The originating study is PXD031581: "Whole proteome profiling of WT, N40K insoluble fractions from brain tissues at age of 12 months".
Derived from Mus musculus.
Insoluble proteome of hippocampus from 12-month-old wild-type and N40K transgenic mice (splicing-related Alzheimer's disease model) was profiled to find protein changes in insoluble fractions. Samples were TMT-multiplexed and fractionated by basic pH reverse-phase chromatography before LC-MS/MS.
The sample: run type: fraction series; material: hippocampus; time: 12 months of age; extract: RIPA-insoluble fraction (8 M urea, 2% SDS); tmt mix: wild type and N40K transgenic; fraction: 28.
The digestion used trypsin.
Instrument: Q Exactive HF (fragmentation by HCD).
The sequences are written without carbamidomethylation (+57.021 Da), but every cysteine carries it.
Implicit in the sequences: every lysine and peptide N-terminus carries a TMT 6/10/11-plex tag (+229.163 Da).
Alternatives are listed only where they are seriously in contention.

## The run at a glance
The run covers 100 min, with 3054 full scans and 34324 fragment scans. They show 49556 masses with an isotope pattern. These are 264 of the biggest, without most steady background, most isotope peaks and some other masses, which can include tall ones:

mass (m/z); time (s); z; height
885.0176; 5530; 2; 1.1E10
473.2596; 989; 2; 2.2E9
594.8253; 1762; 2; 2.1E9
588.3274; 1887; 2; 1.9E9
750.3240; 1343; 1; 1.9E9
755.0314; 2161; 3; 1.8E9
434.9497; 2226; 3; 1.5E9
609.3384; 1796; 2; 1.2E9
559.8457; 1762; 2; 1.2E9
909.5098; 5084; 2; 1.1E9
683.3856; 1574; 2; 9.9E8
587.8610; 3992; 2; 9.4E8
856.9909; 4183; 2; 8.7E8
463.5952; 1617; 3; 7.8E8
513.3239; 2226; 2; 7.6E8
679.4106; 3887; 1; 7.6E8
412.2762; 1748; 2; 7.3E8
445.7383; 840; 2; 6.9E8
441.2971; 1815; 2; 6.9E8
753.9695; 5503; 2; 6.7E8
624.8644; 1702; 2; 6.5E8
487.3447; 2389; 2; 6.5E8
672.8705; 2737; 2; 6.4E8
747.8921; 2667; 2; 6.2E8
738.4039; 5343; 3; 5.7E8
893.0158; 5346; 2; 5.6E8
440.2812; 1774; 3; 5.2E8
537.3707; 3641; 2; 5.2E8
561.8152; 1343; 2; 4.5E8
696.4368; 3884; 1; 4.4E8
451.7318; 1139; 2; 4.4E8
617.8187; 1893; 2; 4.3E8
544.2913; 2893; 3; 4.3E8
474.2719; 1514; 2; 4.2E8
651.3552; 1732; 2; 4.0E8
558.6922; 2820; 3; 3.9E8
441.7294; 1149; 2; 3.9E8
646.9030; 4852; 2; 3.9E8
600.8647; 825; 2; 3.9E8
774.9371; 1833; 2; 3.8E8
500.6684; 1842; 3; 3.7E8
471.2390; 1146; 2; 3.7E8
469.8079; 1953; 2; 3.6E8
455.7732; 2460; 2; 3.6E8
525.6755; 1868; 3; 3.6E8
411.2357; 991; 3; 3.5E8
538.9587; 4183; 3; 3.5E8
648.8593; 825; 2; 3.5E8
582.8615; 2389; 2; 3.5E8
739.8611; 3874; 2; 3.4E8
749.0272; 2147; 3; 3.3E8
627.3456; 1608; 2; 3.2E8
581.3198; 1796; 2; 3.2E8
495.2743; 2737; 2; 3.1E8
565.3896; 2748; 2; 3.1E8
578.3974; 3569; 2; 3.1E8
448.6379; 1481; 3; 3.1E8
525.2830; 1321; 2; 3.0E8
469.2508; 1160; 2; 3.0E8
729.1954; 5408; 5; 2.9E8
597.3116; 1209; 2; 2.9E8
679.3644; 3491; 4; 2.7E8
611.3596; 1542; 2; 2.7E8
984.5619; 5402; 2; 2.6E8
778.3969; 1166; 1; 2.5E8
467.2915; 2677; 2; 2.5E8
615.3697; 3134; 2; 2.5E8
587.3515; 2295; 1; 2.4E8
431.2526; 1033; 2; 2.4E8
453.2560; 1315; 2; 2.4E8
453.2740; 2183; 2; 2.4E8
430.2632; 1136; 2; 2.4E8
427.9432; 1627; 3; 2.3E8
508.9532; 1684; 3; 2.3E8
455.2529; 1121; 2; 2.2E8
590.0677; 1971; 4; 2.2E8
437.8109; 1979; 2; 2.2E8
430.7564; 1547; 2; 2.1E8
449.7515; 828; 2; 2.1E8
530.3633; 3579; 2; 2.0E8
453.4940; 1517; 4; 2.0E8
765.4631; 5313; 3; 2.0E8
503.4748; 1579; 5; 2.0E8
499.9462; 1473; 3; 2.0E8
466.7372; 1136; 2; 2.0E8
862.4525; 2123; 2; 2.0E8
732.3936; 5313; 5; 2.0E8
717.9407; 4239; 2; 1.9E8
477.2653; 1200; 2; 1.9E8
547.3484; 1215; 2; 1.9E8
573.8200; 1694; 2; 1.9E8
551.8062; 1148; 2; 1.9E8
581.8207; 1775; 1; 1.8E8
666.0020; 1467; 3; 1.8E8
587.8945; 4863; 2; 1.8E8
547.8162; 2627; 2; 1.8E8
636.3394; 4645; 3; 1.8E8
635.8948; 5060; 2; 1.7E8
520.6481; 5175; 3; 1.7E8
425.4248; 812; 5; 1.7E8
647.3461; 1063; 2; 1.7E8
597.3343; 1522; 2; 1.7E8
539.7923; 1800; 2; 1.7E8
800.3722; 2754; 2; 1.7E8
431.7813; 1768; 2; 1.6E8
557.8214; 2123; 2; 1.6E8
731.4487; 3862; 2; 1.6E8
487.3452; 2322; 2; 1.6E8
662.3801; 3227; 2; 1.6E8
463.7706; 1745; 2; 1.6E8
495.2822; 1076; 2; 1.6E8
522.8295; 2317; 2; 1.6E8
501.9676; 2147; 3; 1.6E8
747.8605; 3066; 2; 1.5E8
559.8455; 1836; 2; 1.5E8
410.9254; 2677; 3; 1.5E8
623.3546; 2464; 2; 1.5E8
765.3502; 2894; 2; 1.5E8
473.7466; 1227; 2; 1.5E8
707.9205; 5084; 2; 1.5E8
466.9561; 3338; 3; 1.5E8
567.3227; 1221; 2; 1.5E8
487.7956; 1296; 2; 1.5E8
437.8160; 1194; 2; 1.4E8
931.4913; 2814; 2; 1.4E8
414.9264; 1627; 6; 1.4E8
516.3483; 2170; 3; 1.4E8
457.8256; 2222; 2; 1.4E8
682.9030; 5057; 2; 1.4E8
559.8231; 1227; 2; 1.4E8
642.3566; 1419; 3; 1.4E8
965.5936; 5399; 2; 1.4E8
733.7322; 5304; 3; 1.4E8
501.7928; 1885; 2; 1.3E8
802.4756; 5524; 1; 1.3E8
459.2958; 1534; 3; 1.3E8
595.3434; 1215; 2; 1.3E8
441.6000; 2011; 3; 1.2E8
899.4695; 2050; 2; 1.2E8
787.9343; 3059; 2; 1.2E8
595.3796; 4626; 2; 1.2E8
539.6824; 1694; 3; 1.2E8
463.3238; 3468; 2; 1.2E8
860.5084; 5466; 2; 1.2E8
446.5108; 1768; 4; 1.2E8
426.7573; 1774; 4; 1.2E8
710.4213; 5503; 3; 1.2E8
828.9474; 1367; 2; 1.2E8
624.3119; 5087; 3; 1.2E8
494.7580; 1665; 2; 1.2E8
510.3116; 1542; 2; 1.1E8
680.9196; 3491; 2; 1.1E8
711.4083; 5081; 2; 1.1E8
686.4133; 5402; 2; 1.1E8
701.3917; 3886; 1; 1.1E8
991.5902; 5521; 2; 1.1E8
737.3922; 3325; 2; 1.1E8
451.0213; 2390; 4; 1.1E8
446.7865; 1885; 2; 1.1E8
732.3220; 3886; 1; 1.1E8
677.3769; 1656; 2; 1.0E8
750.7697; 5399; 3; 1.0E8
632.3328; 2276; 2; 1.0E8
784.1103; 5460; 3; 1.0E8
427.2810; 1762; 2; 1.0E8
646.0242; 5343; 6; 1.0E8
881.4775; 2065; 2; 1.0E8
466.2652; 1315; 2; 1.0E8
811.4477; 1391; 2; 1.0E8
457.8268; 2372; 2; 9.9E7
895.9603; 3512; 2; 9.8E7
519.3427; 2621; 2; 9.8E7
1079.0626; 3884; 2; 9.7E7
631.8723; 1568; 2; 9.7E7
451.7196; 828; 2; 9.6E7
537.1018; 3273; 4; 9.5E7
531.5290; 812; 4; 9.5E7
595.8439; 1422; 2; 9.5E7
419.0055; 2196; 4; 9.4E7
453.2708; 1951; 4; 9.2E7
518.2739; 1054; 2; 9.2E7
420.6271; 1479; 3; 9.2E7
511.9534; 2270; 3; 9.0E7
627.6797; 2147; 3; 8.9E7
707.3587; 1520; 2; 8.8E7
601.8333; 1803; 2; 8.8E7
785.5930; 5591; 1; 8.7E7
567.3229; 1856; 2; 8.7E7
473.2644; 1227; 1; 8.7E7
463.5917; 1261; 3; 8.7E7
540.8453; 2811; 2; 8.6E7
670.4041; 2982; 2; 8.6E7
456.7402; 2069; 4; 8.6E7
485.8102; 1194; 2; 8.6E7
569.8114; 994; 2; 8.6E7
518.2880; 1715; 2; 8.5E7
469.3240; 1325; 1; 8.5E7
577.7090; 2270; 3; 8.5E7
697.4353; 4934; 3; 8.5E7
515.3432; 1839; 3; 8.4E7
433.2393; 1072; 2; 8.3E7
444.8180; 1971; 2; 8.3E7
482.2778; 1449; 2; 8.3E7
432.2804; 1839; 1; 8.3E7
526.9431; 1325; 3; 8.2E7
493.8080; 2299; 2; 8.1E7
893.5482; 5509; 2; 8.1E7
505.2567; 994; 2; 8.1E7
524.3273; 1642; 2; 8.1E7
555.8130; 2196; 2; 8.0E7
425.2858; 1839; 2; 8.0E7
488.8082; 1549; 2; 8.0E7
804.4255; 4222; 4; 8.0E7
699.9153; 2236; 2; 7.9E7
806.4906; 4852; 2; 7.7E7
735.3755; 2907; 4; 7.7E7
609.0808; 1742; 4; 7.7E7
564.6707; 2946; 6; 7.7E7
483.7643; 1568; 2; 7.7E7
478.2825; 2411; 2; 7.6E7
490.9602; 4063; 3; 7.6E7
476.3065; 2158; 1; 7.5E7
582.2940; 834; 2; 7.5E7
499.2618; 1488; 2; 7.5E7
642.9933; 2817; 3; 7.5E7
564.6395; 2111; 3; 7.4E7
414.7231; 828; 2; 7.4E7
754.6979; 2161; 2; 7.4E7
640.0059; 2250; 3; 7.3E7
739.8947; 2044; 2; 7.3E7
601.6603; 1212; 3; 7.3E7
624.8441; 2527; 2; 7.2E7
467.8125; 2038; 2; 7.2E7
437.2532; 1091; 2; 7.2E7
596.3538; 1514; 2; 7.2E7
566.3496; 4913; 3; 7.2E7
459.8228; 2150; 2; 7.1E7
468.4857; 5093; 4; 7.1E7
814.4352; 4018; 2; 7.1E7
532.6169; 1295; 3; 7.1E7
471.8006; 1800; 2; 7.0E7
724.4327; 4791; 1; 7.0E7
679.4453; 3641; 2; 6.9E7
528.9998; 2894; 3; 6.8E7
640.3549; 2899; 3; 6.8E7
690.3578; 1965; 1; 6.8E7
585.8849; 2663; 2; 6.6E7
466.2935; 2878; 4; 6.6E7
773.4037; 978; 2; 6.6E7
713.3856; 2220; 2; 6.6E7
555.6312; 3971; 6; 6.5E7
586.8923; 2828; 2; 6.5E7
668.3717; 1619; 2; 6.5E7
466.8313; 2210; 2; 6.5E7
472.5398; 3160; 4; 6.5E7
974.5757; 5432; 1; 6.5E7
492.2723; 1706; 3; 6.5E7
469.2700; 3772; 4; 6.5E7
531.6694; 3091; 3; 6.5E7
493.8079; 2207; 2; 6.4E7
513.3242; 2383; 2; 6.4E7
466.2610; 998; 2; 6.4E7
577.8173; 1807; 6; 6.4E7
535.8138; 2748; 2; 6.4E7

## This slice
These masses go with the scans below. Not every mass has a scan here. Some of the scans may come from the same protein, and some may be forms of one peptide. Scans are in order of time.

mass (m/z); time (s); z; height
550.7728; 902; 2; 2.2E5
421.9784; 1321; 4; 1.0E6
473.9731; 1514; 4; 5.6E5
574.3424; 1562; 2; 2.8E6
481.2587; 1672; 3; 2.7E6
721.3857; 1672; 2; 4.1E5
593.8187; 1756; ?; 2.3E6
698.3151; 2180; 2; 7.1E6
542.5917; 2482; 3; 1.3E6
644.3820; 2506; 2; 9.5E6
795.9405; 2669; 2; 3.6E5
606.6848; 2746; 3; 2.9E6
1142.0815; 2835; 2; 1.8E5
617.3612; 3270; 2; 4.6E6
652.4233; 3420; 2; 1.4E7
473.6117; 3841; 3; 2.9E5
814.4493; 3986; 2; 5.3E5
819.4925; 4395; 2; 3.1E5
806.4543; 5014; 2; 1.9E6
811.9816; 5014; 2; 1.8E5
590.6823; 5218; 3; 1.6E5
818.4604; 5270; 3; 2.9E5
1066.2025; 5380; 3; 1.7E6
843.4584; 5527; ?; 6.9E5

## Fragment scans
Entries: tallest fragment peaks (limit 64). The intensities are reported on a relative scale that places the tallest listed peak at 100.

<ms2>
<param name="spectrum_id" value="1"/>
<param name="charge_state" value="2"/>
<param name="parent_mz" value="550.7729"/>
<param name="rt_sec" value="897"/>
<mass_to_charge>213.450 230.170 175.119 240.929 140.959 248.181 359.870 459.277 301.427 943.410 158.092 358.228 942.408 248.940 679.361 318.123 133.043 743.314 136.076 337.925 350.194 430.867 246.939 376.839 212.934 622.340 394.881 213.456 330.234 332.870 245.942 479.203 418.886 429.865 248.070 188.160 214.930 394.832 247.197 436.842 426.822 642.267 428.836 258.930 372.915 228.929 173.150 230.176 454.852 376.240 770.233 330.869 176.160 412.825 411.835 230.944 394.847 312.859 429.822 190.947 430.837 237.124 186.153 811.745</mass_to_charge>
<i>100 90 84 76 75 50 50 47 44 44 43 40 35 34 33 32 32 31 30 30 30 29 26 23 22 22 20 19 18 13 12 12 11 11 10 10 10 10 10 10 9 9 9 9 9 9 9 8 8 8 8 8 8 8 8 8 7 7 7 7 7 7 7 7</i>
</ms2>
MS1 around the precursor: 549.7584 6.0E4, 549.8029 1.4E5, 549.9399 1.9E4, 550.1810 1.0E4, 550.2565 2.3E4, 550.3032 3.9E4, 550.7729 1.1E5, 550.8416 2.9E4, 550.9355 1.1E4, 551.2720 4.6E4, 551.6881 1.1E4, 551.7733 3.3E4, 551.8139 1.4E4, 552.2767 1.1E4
Likeliest peptide: QTYGSCR (0.98)
Protein: Serine beta-lactamase-like protein LACTB, mitochondrial (Lactb, Q9EP89)
Fragment matches: {"y1": 175.119, "y4": 479.203, "y5": 642.267, "y6": 743.314, "b1": 358.228, "b2": 459.277, "b3": 622.340, "b4": 679.361, "y1-NH3": 158.092, "y2-NH3": 318.123, "a1": 330.234, "imm(C(cam))": 133.043, "imm(Y)": 136.076, "tag ion": 230.170}

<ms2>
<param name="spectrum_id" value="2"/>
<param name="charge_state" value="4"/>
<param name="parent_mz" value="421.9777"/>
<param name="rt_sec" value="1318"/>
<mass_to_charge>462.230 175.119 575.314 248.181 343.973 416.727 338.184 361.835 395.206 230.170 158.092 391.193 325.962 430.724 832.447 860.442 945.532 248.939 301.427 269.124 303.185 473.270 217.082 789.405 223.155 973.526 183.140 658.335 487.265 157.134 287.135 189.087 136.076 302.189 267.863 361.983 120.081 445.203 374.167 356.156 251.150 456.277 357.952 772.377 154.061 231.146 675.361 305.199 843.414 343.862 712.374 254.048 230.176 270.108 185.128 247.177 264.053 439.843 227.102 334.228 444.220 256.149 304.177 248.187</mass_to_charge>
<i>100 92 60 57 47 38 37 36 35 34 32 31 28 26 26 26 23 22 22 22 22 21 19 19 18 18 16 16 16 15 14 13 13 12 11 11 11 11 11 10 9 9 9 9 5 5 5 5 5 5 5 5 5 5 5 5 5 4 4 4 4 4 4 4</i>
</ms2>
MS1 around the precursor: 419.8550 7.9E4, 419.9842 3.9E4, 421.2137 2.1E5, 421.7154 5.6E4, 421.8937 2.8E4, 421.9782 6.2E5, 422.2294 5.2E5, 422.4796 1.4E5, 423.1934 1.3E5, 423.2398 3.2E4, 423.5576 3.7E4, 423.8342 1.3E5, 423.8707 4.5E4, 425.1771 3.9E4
Likeliest peptide: SRSDNALHLASER (0.99)
Protein: Prickle-like protein 2 (Prickle2, Q80Y24)
Fragment matches: {"y1": 175.119, "y3": 391.193, "y4": 462.230, "y5": 575.314, "y6": 712.374, "b4": 675.361, "b4^2+": 338.184, "b5": 789.405, "b5^2+": 395.206, "b6": 860.442, "b6^2+": 430.724, "b7": 973.526, "b7^2+": 487.265, "y1-NH3": 158.092, "y2-NH3": 287.135, "y3-NH3": 374.167, "y4-H2O": 444.220, "y4-NH3": 445.203, "b2-NH3": 456.277, "b4-NH3": 658.335, "b5-NH3": 772.377, "b6-NH3": 843.414, "a6": 832.447, "a7": 945.532, "internal-AL-CO": 157.134, "internal-AL": 185.128, "internal-SE-CO": 189.087, "internal-SE": 217.082, "internal-LH-CO": 223.155, "internal-LH": 251.150, "tag ion": 230.170}

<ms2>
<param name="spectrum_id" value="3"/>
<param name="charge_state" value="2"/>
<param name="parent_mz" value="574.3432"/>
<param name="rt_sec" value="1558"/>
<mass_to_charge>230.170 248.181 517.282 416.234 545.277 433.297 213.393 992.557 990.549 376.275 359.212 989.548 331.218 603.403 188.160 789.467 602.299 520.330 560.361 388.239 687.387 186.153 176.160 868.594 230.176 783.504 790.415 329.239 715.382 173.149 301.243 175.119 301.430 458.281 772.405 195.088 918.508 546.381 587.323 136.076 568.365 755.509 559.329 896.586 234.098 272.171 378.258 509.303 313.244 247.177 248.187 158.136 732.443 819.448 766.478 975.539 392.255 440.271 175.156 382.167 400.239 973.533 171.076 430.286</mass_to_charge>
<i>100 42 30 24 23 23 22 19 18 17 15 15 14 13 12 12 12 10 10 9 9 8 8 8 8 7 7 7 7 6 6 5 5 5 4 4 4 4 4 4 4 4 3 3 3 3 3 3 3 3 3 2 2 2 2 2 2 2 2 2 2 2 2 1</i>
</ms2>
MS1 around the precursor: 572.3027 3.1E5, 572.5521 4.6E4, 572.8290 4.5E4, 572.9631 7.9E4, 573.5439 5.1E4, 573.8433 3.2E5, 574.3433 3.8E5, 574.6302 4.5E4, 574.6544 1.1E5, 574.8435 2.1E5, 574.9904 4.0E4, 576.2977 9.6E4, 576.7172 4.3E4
Likeliest peptide: EGEGLGK (0.99)
Protein: Cap-specific mRNA (nucleoside-2'-O-)-methyltransferase 1 (Cmtr1, Q9DBC3) (or a close relative)
Fragment matches: {"y1": 376.275, "y2": 433.297, "y3": 546.381, "y4": 603.403, "y5": 732.443, "y6": 789.467, "b1": 359.212, "b2": 416.234, "b3": 545.277, "b4": 602.299, "b5": 715.382, "b6": 772.405, "a1": 331.218, "a2": 388.239, "a3": 517.282, "a5": 687.387, "tag ion": 230.170}

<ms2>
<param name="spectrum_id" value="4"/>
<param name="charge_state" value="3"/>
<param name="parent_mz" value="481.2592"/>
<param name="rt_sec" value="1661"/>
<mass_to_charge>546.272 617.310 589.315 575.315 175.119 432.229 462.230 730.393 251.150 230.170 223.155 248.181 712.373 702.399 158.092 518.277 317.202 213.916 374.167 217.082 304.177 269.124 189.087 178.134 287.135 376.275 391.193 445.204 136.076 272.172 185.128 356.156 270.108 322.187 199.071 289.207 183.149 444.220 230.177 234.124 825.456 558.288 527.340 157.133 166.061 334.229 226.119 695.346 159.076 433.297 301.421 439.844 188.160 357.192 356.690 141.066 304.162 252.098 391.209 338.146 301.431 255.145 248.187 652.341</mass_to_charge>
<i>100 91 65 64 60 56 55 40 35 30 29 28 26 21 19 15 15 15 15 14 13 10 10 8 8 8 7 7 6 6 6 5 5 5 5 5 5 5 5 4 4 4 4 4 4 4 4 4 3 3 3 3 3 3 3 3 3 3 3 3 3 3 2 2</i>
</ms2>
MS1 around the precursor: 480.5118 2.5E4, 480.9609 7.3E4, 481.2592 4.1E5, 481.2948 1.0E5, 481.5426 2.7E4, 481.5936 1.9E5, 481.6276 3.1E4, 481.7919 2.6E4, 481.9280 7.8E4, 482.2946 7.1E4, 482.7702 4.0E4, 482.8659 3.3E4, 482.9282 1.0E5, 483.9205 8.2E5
Against scan 2, this peptide measures about 243.13 Da lighter. Shared peaks include that scan's y1, y3, y4, y5 and y6. Shifted by that mass: scan 2's b4 to 432.229 (b2 here), b5 to 546.272 (b3 here), b6 to 617.310 (b4 here), b7 to 730.393 (b5 here).
Likeliest peptide: SDNALHLASER (0.99)
Protein: Prickle-like protein 2 (Prickle2, Q80Y24)
Fragment matches: {"y1": 175.119, "y2": 304.162, "y3": 391.193, "y4": 462.230, "y5": 575.315, "y6": 712.373, "y6^2+": 356.690, "y7": 825.456, "b1": 317.202, "b2": 432.229, "b3": 546.272, "b4": 617.310, "b5": 730.393, "y1-NH3": 158.092, "y2-NH3": 287.135, "y3-NH3": 374.167, "y4-H2O": 444.220, "y4-NH3": 445.204, "y5-NH3": 558.288, "y6-NH3": 695.346, "a1": 289.207, "a3": 518.277, "a4": 589.315, "a5": 702.399, "internal-AS-H2O": 141.066, "internal-AL-CO": 157.133, "internal-AS": 159.076, "internal-AL": 185.128, "internal-SE-CO": 189.087, "internal-SE-H2O": 199.071, "internal-SE": 217.082, "internal-LH-CO": 223.155, "internal-LH": 251.150, "internal-ALH": 322.187, "tag ion": 230.170}

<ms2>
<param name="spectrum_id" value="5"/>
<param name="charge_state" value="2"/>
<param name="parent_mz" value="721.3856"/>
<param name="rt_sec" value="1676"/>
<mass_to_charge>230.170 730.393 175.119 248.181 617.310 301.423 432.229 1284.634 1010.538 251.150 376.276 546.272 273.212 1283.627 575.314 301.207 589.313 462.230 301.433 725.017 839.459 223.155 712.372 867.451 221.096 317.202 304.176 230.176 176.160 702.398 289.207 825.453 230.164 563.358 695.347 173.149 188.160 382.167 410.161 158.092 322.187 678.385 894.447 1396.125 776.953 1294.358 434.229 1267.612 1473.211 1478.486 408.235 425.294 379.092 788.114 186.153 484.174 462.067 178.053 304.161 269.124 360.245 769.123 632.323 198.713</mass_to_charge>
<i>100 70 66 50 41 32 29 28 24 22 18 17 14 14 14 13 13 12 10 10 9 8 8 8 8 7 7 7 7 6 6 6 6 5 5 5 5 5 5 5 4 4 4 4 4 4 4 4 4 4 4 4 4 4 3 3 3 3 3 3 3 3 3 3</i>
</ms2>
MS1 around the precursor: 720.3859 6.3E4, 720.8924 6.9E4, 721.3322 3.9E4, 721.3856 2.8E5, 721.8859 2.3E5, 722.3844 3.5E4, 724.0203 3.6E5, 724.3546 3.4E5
Same neutral mass as scan 4, in a different charge state and at about the same time. Shared peaks include that scan's b4, b5, y1, y2, y4, y5, y6 and y7.
Likeliest peptide: SDNALHLASER (0.99)
Protein: Prickle-like protein 2 (Prickle2, Q80Y24)
Fragment matches: {"y1": 175.119, "y2": 304.161, "y4": 462.230, "y5": 575.314, "y6": 712.372, "y7": 825.453, "y9": 1010.538, "b1": 317.202, "b2": 432.229, "b3": 546.272, "b4": 617.310, "b5": 730.393, "b6": 867.451, "b6^2+": 434.229, "y1-NH3": 158.092, "y6-NH3": 695.347, "a1": 289.207, "a4": 589.313, "a5": 702.398, "a6": 839.459, "internal-ALH": 322.187, "tag ion": 230.170}

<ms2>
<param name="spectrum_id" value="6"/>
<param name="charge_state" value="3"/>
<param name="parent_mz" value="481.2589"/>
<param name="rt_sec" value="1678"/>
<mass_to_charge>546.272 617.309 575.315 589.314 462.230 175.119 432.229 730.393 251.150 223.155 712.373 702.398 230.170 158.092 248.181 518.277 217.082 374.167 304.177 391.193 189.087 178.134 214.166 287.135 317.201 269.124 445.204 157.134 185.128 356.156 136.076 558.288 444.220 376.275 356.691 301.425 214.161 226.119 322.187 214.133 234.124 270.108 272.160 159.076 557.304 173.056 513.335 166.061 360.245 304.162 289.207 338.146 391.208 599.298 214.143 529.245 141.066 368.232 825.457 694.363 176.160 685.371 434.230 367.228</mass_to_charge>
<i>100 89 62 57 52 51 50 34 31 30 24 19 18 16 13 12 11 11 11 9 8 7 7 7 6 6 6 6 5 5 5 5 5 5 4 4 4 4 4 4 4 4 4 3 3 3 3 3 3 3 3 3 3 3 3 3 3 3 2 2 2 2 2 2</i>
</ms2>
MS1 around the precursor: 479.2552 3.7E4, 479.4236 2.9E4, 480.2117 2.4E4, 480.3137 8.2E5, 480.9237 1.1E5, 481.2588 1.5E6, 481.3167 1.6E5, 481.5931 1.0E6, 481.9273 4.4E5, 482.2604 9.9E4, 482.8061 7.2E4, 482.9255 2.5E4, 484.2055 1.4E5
The same precursor as scan 4 and at about the same time. Recurring here: that scan's y1, y2, y3, y4, y5, y6, y6^2+ and y7.
Likeliest peptide: SDNALHLASER (0.99)
Protein: Prickle-like protein 2 (Prickle2, Q80Y24)
Fragment matches: {"y1": 175.119, "y2": 304.162, "y3": 391.193, "y4": 462.230, "y5": 575.315, "y6": 712.373, "y6^2+": 356.691, "y7": 825.457, "b1": 317.201, "b2": 432.229, "b3": 546.272, "b4": 617.309, "b5": 730.393, "b6^2+": 434.230, "y1-NH3": 158.092, "y2-NH3": 287.135, "y3-NH3": 374.167, "y4-H2O": 444.220, "y4-NH3": 445.204, "y5-H2O": 557.304, "y5-NH3": 558.288, "y6-H2O": 694.363, "b3-NH3": 529.245, "b4-H2O": 599.298, "a1": 289.207, "a3": 518.277, "a4": 589.314, "a5": 702.398, "internal-AS-H2O": 141.066, "internal-AL-CO": 157.134, "internal-AS": 159.076, "internal-AL": 185.128, "internal-SE-CO": 189.087, "internal-SE": 217.082, "internal-LH-CO": 223.155, "internal-LH": 251.150, "internal-LAS": 272.160, "internal-ALH": 322.187, "tag ion": 230.170}

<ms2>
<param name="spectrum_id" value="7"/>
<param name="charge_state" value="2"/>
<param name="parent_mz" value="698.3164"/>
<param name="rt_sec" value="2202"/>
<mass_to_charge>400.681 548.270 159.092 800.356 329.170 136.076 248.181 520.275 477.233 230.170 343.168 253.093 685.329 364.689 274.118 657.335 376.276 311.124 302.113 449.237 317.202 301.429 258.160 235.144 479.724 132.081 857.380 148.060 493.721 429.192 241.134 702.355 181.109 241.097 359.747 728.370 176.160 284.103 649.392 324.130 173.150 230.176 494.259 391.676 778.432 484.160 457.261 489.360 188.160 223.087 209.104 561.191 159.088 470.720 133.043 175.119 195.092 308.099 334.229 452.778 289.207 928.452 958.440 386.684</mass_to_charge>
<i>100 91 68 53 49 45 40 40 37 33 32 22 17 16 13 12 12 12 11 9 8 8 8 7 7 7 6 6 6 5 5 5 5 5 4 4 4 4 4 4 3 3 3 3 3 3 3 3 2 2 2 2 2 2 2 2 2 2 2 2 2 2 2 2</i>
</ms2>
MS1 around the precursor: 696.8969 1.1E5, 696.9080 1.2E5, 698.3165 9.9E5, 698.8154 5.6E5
Likeliest peptide: SCAHDWVYE (0.99)
Protein: Nucleoside diphosphate kinase B (Nme2, Q01768)
Fragment matches: {"y1": 148.060, "y2": 311.124, "b1": 317.202, "b2": 477.233, "b3": 548.270, "b4": 685.329, "b4^2+": 343.168, "b5": 800.356, "b5^2+": 400.681, "b6^2+": 493.721, "b5-H2O^2+": 391.676, "a1": 289.207, "a2": 449.237, "a3": 520.275, "a4": 657.335, "internal-AH-CO": 181.109, "internal-AH": 209.104, "internal-HD": 253.093, "internal-DW-CO": 274.118, "internal-DW": 302.113, "internal-AHD": 324.130, "internal-CAHD": 484.160, "imm(C(cam))": 133.043, "imm(Y)": 136.076, "imm(W)": 159.092, "tag ion": 230.170}

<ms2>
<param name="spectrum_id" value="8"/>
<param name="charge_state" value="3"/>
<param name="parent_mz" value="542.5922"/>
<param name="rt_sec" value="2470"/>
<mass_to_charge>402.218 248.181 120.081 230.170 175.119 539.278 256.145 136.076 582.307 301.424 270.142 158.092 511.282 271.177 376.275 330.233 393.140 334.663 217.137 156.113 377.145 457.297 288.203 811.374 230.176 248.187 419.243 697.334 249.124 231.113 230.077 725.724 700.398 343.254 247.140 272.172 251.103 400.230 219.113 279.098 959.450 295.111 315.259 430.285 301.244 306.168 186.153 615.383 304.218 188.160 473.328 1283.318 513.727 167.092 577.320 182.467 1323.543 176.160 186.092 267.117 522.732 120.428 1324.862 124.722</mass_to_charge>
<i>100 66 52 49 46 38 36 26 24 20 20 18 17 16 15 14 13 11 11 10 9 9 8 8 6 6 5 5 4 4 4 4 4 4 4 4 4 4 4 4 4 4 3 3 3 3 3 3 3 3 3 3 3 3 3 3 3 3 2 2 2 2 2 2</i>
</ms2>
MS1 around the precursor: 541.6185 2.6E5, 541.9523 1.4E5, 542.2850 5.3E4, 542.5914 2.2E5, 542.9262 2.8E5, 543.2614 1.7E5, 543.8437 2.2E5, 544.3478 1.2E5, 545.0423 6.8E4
Likeliest peptide: GDHEFNDYMIR (0.99)
Protein: Cap-specific mRNA (nucleoside-2'-O-)-methyltransferase 1 (Cmtr1, Q9DBC3)
Fragment matches: {"y1": 175.119, "y2": 288.203, "y3": 419.243, "y4": 582.307, "y5": 697.334, "y6": 811.374, "b2": 402.218, "b3": 539.278, "b3^2+": 270.142, "b4^2+": 334.663, "b7^2+": 522.732, "y1-NH3": 158.092, "y2-NH3": 271.177, "b7-H2O^2+": 513.727, "a3": 511.282, "internal-ND": 230.077, "internal-DY-CO": 251.103, "internal-YM-CO": 267.117, "internal-DY": 279.098, "internal-YM": 295.111, "internal-FND": 377.145, "internal-NDY": 393.140, "imm(F)": 120.081, "imm(Y)": 136.076, "tag ion": 230.170}

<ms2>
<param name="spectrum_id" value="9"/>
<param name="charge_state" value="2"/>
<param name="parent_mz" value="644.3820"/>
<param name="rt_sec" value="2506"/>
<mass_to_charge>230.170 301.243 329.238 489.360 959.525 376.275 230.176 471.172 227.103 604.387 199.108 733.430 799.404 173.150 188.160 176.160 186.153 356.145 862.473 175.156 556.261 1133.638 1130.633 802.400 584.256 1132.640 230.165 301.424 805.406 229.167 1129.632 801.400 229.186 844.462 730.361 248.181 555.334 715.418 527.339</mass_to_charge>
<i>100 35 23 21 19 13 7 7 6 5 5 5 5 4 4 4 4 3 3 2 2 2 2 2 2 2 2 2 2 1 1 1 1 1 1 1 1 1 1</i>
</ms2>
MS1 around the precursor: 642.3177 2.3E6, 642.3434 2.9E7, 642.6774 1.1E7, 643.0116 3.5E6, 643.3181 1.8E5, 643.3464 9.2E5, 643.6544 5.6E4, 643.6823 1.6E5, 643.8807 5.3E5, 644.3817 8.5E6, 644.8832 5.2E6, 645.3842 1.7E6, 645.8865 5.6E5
Likeliest peptide: VPEEDLK (0.99)
Protein: T-complex protein 1 subunit eta (Cct7, P80313)
Fragment matches: {"y1": 376.275, "y2": 489.360, "y3": 604.387, "y4": 733.430, "y5": 862.473, "y6": 959.525, "b1": 329.238, "b3": 555.334, "b5": 799.404, "y4-H2O": 715.418, "y5-H2O": 844.462, "a1": 301.243, "a3": 527.339, "internal-PE-CO": 199.108, "internal-PE": 227.103, "internal-PEE": 356.145, "internal-PEED": 471.172, "internal-PEEDL": 584.256, "tag ion": 230.170}

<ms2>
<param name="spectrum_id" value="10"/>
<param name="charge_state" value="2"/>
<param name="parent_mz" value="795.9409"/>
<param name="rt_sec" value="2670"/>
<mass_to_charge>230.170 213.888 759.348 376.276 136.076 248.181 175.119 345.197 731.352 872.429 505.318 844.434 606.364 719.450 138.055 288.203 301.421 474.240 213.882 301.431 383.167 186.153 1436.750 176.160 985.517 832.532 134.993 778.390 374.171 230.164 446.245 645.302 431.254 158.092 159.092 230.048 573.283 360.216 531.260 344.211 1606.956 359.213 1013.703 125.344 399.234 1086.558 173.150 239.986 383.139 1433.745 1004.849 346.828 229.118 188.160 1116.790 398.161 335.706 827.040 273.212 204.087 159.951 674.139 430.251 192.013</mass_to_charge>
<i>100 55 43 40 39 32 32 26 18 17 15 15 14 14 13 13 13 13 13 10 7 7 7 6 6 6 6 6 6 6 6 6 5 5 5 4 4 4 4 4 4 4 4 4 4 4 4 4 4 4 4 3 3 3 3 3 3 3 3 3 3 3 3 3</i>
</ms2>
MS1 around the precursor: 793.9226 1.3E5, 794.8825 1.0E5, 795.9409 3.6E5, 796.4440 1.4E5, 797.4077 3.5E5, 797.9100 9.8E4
Likeliest peptide: DEGNNLLTEK (0.99)
Protein: SPARC (Sparc, P07214)
Fragment matches: {"y1": 376.276, "y2": 505.318, "y3": 606.364, "y4": 719.450, "y5": 832.532, "b1": 345.197, "b2": 474.240, "b3": 531.260, "b4": 645.302, "b5": 759.348, "b6": 872.429, "b7": 985.517, "b8": 1086.558, "a2": 446.245, "a5": 731.352, "a6": 844.434, "tag ion": 230.170}

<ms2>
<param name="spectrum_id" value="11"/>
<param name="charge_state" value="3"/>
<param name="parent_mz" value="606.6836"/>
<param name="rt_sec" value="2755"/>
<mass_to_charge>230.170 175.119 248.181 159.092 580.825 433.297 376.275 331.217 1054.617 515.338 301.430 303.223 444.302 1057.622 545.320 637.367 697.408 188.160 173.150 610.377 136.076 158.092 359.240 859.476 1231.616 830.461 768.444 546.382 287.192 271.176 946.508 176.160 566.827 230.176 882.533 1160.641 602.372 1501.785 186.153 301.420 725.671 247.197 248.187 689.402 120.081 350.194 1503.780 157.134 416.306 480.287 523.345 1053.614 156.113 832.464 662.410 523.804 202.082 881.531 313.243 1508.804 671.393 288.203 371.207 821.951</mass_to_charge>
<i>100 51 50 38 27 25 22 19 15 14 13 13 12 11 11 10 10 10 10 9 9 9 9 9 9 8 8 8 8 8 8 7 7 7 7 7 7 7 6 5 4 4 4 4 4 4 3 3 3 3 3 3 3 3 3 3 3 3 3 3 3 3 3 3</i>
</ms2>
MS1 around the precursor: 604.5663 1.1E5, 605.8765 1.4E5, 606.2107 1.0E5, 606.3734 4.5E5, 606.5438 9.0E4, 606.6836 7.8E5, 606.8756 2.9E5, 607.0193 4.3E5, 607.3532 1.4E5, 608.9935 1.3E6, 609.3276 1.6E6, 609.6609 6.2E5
Likeliest peptide: KGNNSSNIWALR (0.99)
Protein: Beta-adducin (Add2, Q9QYB8)
Fragment matches: {"y1": 175.119, "y2": 288.203, "y3": 359.240, "y4": 545.320, "y7": 859.476, "y8": 946.508, "y11": 1231.616, "b5^2+": 480.287, "b6^2+": 523.804, "b7": 1160.641, "b7^2+": 580.825, "b8^2+": 637.367, "y1-NH3": 158.092, "y2-NH3": 271.176, "internal-IWA": 371.207, "imm(W)": 159.092, "tag ion": 230.170}

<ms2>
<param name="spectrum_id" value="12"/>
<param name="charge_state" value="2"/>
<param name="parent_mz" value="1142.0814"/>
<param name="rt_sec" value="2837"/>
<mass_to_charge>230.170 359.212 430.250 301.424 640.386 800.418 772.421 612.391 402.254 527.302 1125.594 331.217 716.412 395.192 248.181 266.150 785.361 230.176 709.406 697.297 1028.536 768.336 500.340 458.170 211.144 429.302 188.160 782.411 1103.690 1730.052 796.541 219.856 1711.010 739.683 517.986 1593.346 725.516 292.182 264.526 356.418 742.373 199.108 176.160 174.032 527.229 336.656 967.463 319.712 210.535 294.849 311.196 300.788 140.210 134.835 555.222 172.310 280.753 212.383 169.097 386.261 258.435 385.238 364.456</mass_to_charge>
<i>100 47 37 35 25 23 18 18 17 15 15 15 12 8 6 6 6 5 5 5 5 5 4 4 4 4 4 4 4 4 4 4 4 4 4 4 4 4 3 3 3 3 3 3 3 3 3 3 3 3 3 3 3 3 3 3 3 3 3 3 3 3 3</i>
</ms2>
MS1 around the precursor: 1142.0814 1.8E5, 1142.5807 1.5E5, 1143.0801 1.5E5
Likeliest peptide: EAPLCPPAECAAAKPEN (0.90)
Protein: Protein CUSTOS (Custos, Q3UY34)
Fragment matches: {"y4": 716.412, "y12^2+": 742.373, "b1": 359.212, "b2": 430.250, "b3": 527.302, "b4": 640.386, "b5": 800.418, "b5-H2O": 782.411, "a1": 331.217, "a2": 402.254, "a4": 612.391, "a5": 772.421, "internal-PPA": 266.150, "internal-PPAE": 395.192, "internal-PAEC": 458.170, "internal-AAK": 500.340, "internal-PPAEC": 555.222, "tag ion": 230.170}

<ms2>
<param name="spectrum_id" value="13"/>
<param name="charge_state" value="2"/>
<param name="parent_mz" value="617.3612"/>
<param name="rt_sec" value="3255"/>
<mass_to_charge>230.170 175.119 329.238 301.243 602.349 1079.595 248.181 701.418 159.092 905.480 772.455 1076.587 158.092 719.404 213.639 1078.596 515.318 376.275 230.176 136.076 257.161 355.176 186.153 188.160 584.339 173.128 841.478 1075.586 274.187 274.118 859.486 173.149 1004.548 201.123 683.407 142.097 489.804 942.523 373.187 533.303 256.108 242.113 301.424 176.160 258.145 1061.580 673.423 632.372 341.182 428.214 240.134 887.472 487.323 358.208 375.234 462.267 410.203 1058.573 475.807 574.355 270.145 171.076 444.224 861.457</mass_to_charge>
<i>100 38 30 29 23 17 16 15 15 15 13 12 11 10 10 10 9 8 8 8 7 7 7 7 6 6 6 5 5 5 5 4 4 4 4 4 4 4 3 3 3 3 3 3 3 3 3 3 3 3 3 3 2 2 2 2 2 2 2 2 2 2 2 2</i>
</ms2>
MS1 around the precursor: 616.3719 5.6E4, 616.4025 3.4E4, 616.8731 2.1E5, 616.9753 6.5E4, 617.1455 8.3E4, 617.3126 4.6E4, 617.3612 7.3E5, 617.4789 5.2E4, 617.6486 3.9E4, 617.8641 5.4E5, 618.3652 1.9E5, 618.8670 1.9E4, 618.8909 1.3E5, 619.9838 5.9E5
Likeliest peptide: VWSVASTVR (0.99)
Protein: Cell adhesion molecule 4 (Cadm4, Q8R464)
Fragment matches: {"y1": 175.119, "y2": 274.187, "y3": 375.234, "y4": 462.267, "y5": 533.303, "y6": 632.372, "y7": 719.404, "y8": 905.480, "b1": 329.238, "b2": 515.318, "b3": 602.349, "b4": 701.418, "b5": 772.455, "b6": 859.486, "y1-NH3": 158.092, "y2-NH3": 257.161, "y3-NH3": 358.208, "y8-H2O": 887.472, "b3-H2O": 584.339, "b4-H2O": 683.407, "b6-H2O": 841.478, "b7-H2O": 942.523, "a1": 301.243, "a2": 487.323, "a3": 574.355, "a4": 673.423, "internal-TV-CO": 173.128, "internal-TV": 201.123, "internal-SVA-H2O": 240.134, "internal-WS-H2O": 256.108, "internal-SVA": 258.145, "internal-WS": 274.118, "internal-WSV-H2O": 355.176, "internal-WSV": 373.187, "internal-WSVA": 444.224, "imm(W)": 159.092, "tag ion": 230.170}

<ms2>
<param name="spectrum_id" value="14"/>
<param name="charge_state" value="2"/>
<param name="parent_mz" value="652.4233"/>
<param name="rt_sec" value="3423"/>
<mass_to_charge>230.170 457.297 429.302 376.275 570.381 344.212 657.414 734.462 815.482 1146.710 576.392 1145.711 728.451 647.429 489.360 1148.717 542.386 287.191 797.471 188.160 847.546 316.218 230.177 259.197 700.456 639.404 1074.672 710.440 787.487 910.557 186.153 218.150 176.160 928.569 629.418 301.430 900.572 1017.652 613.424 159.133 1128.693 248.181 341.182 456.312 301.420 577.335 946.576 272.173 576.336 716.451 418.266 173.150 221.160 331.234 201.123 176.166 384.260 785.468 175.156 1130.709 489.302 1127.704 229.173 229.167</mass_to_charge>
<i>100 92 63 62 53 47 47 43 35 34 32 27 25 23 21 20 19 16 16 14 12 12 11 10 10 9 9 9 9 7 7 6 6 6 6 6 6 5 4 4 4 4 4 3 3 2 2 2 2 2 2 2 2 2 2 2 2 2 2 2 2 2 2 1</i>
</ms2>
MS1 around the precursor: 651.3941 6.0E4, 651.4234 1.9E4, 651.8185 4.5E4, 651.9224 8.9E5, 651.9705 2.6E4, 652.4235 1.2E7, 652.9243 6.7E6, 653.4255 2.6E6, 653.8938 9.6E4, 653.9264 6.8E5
Likeliest peptide: GGLISASIK (0.99)
Protein: Calpain-5 (Capn5, O08688)
Fragment matches: {"y1": 376.275, "y2": 489.360, "y3": 576.392, "y4": 647.429, "y5": 734.462, "y6": 847.546, "y8": 1017.652, "b1": 287.191, "b2": 344.212, "b3": 457.297, "b4": 570.381, "b5": 657.414, "b6": 728.451, "b7": 815.482, "b8": 928.569, "y4-H2O": 629.418, "y5-H2O": 716.451, "b5-H2O": 639.404, "b6-H2O": 710.440, "b7-H2O": 797.471, "b8-H2O": 910.557, "a1": 259.197, "a2": 316.218, "a3": 429.302, "a4": 542.386, "a6": 700.456, "a7": 787.487, "a8": 900.572, "internal-IS": 201.123, "tag ion": 230.170}

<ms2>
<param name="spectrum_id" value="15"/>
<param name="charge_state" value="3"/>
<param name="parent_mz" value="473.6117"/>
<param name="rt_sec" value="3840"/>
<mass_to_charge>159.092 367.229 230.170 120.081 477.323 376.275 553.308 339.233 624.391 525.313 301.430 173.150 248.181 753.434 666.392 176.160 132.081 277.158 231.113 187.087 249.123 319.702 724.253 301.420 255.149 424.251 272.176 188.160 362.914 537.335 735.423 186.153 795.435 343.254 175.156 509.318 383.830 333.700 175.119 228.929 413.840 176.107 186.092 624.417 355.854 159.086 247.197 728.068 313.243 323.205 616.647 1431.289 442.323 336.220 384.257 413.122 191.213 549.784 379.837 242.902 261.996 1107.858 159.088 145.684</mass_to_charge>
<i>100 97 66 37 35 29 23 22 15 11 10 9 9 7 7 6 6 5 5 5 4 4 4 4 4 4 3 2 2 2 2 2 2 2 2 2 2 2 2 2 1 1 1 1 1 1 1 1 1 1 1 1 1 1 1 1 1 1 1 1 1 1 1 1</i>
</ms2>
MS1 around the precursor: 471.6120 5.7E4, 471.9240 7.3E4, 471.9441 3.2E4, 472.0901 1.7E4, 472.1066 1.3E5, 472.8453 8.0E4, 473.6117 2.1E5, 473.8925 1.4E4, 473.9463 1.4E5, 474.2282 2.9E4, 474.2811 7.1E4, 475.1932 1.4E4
Likeliest peptide: HWLEFTK (0.99)
Protein: FERM domain-containing protein 5 (Frmd5, Q6P5H6)
Fragment matches: {"y1": 376.275, "y2": 477.323, "y3": 624.391, "y4": 753.434, "b1": 367.229, "b2": 553.308, "b2^2+": 277.158, "b3": 666.392, "b3^2+": 333.700, "b4": 795.435, "y4-H2O": 735.423, "a1": 339.233, "a2": 525.313, "internal-FT-H2O": 231.113, "internal-FT": 249.123, "imm(F)": 120.081, "imm(W)": 159.092, "tag ion": 230.170}

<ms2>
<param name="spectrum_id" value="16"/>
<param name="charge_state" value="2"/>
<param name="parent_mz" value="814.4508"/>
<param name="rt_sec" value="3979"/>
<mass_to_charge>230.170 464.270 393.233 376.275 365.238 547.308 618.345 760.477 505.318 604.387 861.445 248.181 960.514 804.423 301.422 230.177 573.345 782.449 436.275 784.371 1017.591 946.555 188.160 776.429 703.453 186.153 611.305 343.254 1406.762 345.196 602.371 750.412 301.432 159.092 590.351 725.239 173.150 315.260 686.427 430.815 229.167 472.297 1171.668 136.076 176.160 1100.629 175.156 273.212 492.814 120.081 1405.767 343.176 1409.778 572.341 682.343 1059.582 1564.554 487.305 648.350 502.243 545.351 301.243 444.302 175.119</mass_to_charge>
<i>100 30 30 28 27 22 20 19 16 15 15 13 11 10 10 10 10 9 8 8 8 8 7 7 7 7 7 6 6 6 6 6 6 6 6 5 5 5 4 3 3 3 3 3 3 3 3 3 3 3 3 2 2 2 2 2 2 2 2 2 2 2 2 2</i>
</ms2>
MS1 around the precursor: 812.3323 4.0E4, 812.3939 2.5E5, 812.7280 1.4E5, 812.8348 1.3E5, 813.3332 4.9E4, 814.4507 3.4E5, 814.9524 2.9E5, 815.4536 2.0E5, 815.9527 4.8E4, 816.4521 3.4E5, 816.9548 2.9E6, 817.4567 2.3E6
Likeliest peptide: YAM[Oxidation]AWGVVEK (0.99)
Protein: Serine beta-lactamase-like protein LACTB, mitochondrial (Lactb, Q9EP89)
Fragment matches: {"y1": 376.275, "y2": 505.318, "y3": 604.387, "y4": 703.453, "y5": 760.477, "y6": 946.555, "y7": 1017.591, "b1": 393.233, "b2": 464.270, "b3": 611.305, "b4": 682.343, "y2-H2O": 487.305, "y4-NH3": 686.427, "y8-CH4SO": 1100.629, "y9-CH4SO": 1171.668, "b3-CH4SO": 547.308, "b4-CH4SO": 618.345, "b5-CH4SO": 804.423, "b6-CH4SO": 861.445, "b7-CH4SO": 960.514, "b8-CH4SO": 1059.582, "a1": 365.238, "a2": 436.275, "prec-CH4SO^2+": 782.449, "internal-WGV": 343.176, "imm(Y)": 136.076, "imm(W)": 159.092, "tag ion": 230.170}

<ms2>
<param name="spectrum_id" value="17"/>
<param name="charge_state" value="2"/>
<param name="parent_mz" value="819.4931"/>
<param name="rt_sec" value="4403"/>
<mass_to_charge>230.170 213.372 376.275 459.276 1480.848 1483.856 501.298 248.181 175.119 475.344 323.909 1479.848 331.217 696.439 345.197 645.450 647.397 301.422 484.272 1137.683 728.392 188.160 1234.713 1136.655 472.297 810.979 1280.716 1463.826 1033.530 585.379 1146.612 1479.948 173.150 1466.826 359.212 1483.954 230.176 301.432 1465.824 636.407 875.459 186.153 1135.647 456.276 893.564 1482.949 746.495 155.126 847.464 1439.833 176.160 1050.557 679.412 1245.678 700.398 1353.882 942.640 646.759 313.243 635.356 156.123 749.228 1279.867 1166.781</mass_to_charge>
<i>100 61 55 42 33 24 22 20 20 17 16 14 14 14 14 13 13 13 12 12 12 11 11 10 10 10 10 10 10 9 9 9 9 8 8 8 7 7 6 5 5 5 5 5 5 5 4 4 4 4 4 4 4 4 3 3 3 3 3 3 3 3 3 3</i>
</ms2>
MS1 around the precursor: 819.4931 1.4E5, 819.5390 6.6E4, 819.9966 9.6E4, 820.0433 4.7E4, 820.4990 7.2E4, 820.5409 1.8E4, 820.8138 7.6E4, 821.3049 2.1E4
Likeliest peptide: DRPFFTGLVK (0.99)
Protein: a variant or close relative of Nucleoside diphosphate kinase B (Nme2, Q01768)
Fragment matches: {"y1": 376.275, "y2": 475.344, "y4": 645.450, "y5": 746.495, "y6": 893.564, "y8": 1137.683, "y9^2+": 647.397, "b1": 345.197, "b2": 501.298, "b7": 1050.557, "b2-NH3": 484.272, "b4-NH3": 728.392, "b5-NH3": 875.459, "b7-NH3": 1033.530, "b8-NH3": 1146.612, "b9-NH3": 1245.678, "prec-NH3^2+": 810.979, "tag ion": 230.170}

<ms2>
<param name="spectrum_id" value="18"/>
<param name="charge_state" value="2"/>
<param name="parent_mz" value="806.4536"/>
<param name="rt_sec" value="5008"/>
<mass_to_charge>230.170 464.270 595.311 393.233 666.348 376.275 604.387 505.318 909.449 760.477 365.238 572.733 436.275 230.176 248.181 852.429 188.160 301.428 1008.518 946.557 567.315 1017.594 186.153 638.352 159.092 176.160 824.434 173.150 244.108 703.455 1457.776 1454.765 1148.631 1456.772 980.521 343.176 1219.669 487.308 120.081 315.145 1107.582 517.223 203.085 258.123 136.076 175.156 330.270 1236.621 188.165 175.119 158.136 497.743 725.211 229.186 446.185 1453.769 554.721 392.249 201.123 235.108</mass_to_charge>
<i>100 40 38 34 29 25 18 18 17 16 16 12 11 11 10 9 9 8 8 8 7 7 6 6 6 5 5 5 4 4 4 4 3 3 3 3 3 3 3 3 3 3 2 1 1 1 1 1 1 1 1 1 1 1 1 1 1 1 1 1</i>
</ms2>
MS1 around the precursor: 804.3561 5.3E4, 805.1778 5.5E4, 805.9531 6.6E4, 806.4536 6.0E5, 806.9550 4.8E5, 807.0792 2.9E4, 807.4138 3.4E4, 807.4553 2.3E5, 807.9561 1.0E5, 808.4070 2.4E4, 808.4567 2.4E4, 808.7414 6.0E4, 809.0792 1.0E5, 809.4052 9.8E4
Against scan 16, this peptide measures about 15.99 Da lighter. The peaks in common include that scan's b2, y1, y2, y3, y4, y5, y6 and y7. Moved by the same mass: scan 16's b3 to 595.311, b4 to 666.348.
Likeliest peptide: YAMAWGVVEK (0.99)
Protein: Serine beta-lactamase-like protein LACTB, mitochondrial (Lactb, Q9EP89)
Fragment matches: {"y1": 376.275, "y2": 505.318, "y3": 604.387, "y4": 703.455, "y5": 760.477, "y6": 946.557, "y7": 1017.594, "y8": 1148.631, "y9": 1219.669, "b1": 393.233, "b2": 464.270, "b3": 595.311, "b4": 666.348, "b5": 852.429, "b6": 909.449, "b7": 1008.518, "b8": 1107.582, "b9": 1236.621, "y2-H2O": 487.308, "a1": 365.238, "a2": 436.275, "a3": 567.315, "a4": 638.352, "a5": 824.434, "a7": 980.521, "internal-AM": 203.085, "internal-WG": 244.108, "internal-AW": 258.123, "internal-AWG": 315.145, "internal-WGV": 343.176, "internal-MAWG": 446.185, "imm(Y)": 136.076, "imm(W)": 159.092, "tag ion": 230.170}

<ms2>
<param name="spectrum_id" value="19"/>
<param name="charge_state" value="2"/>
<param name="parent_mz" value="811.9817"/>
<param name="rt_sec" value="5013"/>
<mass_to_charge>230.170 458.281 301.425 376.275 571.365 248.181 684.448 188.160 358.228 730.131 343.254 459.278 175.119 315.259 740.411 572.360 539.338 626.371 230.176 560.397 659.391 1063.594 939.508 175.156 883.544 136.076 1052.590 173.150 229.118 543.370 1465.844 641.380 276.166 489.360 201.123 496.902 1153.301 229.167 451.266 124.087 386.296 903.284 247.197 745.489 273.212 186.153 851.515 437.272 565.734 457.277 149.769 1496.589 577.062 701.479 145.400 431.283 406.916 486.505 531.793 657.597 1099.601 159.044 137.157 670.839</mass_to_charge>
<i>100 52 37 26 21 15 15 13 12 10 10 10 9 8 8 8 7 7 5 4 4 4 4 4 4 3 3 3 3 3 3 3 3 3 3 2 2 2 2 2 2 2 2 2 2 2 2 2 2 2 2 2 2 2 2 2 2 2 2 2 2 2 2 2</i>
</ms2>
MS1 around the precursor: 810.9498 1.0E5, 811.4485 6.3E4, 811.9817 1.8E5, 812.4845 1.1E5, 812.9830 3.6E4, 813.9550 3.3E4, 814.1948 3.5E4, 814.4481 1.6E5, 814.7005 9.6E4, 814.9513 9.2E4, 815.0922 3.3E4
Likeliest peptide: LDLLQANSYK (0.99)
Protein: Nostrin (Nostrin, Q6WKZ7)
Fragment matches: {"y1": 376.275, "y2": 539.338, "y3": 626.371, "y4": 740.411, "y6": 939.508, "y7": 1052.590, "b1": 343.254, "b2": 458.281, "b3": 571.365, "b4": 684.448, "b6": 883.544, "a1": 315.259, "a3": 543.370, "imm(Y)": 136.076, "tag ion": 230.170}

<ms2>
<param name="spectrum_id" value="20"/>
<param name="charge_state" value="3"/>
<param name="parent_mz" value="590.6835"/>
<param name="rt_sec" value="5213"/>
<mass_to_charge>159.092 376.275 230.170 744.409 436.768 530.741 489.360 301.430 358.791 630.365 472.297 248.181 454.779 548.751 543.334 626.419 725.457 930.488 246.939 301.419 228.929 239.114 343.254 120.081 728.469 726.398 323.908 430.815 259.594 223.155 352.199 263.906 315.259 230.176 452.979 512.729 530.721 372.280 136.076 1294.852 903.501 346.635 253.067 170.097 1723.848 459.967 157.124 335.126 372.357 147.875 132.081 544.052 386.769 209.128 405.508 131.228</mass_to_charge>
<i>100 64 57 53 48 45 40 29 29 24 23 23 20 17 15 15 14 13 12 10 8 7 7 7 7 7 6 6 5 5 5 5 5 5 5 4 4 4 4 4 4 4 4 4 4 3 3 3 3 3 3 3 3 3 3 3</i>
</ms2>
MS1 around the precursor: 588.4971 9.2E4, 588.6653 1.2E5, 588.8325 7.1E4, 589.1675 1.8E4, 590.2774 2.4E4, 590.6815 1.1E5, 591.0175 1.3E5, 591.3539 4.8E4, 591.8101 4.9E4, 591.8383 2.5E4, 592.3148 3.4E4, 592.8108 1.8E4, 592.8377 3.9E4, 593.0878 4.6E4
Likeliest peptide: LEASNWLTHIK (0.99)
Protein: Myotubularin-related protein 9 (Mtmr9, Q9Z2D0)
Fragment matches: {"y1": 376.275, "y2": 489.360, "y3": 626.419, "b1": 343.254, "b2": 472.297, "b3": 543.334, "b4": 630.365, "b5": 744.409, "b6": 930.488, "b5-H2O": 726.398, "a1": 315.259, "internal-TH": 239.114, "internal-LTH": 352.199, "imm(W)": 159.092, "tag ion": 230.170}

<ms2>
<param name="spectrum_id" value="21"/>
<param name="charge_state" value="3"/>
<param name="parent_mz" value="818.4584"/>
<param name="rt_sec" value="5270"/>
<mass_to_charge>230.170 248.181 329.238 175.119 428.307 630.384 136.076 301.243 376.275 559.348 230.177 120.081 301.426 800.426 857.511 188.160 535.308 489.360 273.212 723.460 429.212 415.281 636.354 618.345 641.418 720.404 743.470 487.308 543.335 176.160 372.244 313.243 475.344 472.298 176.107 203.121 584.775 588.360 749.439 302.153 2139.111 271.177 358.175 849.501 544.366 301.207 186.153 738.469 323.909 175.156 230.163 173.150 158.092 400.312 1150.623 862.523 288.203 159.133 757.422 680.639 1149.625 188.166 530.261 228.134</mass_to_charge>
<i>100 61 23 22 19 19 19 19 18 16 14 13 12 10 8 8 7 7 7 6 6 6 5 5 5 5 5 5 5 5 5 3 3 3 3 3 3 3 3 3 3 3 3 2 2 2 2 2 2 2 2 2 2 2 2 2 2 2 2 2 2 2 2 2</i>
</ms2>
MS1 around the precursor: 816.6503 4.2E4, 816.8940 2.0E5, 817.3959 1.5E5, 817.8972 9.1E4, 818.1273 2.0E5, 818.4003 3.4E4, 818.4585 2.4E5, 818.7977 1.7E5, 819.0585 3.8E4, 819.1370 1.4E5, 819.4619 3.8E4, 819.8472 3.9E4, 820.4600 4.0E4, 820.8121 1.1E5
Likeliest peptide: VVMALNYEEKPPYATLR isolated at M+1 (0.99)
Protein: Serine/threonine-protein kinase VRK3 (Vrk3, Q8K3G5)
Fragment matches: {"y1": 175.119, "y2": 288.203, "y6": 720.404, "b1": 329.238, "b2": 428.307, "b3": 559.348, "b4": 630.384, "b5": 743.470, "b6": 857.511, "b8": 1149.625, "y1-NH3": 158.092, "y2-NH3": 271.177, "y7-NH3": 800.426, "a1": 301.243, "a2": 400.312, "internal-VMA": 302.153, "internal-PPY": 358.175, "internal-PPYA": 429.212, "internal-PPYAT": 530.261, "imm(Y)": 136.076, "tag ion": 230.170, "b8 isotope": 1150.623}

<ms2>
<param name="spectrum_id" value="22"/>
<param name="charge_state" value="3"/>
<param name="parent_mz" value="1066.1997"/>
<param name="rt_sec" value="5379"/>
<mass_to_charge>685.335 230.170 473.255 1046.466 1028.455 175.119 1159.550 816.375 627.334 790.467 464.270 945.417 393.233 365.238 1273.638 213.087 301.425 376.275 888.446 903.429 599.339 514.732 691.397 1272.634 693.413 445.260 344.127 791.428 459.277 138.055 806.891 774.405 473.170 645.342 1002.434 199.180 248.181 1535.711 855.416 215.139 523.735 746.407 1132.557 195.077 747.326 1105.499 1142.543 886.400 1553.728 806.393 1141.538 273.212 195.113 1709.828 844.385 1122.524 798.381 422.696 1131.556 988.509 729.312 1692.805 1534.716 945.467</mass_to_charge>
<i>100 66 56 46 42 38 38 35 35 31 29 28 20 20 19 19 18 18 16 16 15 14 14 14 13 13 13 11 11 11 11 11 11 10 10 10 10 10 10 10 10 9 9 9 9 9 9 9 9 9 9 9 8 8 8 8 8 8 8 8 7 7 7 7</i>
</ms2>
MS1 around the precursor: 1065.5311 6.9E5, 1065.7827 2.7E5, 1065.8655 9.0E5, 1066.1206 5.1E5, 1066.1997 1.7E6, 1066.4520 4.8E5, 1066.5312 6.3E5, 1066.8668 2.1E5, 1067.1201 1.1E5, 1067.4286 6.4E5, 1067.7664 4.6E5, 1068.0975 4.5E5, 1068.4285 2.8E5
Likeliest peptide: GGEPDMETLILTPPPGTAGLDEEGEAGRR isolated at M+2 (0.90)
Protein: Apical junction component 1 homolog (Ajm1, A2AJA9)
Fragment matches: {"y1": 175.119, "y4": 459.277, "y6": 645.342, "y8": 903.429, "y16^2+": 806.393, "b3": 473.255, "b5": 685.335, "b6": 816.375, "b7": 945.417, "b8": 1046.466, "b9": 1159.550, "b10": 1272.634, "y6-H2O": 627.334, "y8-NH3": 886.400, "b8-H2O": 1028.455, "b9-H2O": 1141.538, "a3": 445.260, "a9": 1131.556, "internal-PP": 195.113, "internal-PD": 213.087, "internal-TL": 215.139, "internal-PDM": 344.127, "internal-EPDM": 473.170, "tag ion": 230.170, "y16^2+ isotope": 806.891, "a9 isotope": 1132.557, "b9-H2O isotope": 1142.543, "b10 isotope": 1273.638}

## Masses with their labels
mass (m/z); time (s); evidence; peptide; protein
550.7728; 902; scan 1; QTYGSCR; Lactb
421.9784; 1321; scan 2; SRSDNALHLASER; Prickle2
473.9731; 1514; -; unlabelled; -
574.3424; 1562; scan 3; EGEGLGK; Cmtr1 (or a close relative)
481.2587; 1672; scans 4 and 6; SDNALHLASER; Prickle2
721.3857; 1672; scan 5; SDNALHLASER; Prickle2
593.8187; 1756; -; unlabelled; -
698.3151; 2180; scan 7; SCAHDWVYE; Nme2
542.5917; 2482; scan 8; GDHEFNDYMIR; Cmtr1
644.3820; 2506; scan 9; VPEEDLK; Cct7
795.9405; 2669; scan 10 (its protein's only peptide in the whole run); DEGNNLLTEK; Sparc (rests on one peptide)
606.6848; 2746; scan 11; KGNNSSNIWALR; Add2
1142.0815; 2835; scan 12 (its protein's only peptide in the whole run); EAPLCPPAECAAAKPEN; Custos (rests on one peptide)
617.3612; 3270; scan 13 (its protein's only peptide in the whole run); VWSVASTVR; Cadm4 (rests on one peptide)
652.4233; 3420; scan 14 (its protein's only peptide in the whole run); GGLISASIK; Capn5 (rests on one peptide)
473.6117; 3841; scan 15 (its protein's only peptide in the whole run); HWLEFTK; Frmd5 (rests on one peptide)
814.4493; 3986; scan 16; YAM[Oxidation]AWGVVEK; Lactb
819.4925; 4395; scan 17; DRPFFTGLVK; a variant or close relative of Nme2
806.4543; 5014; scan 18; YAMAWGVVEK; Lactb
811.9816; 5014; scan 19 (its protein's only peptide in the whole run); LDLLQANSYK; Nostrin (rests on one peptide)
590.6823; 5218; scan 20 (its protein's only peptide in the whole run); LEASNWLTHIK; Mtmr9 (rests on one peptide)
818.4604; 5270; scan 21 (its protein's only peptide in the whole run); VVMALNYEEKPPYATLR isolated at M+1; Vrk3 (rests on one peptide)
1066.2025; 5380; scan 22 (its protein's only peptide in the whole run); GGEPDMETLILTPPPGTAGLDEEGEAGRR isolated at M+2; Ajm1 (rests on one peptide)
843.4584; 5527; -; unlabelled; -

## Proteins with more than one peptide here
- Scans 1, 16 and 18: 2 peptides of Serine beta-lactamase-like protein LACTB, mitochondrial (Lactb, Q9EP89). These scans cover residues 464-473 and 475-481 of its 551 residues.
- Scans 2, 4, 5 and 6: 2 peptides of Prickle-like protein 2 (Prickle2, Q80Y24). These scans cover residues 694-706 of its 845 residues.
- Scans 3 and 8: 2 peptides of Cap-specific mRNA (nucleoside-2'-O-)-methyltransferase 1 (Cmtr1, Q9DBC3). These scans cover residues 101-107 and 487-497 of its 837 residues. 1 of the peptides could also come from a close relative.
- Scans 7 and 17: 2 peptides of Nucleoside diphosphate kinase B (Nme2, Q01768) or of its close relatives.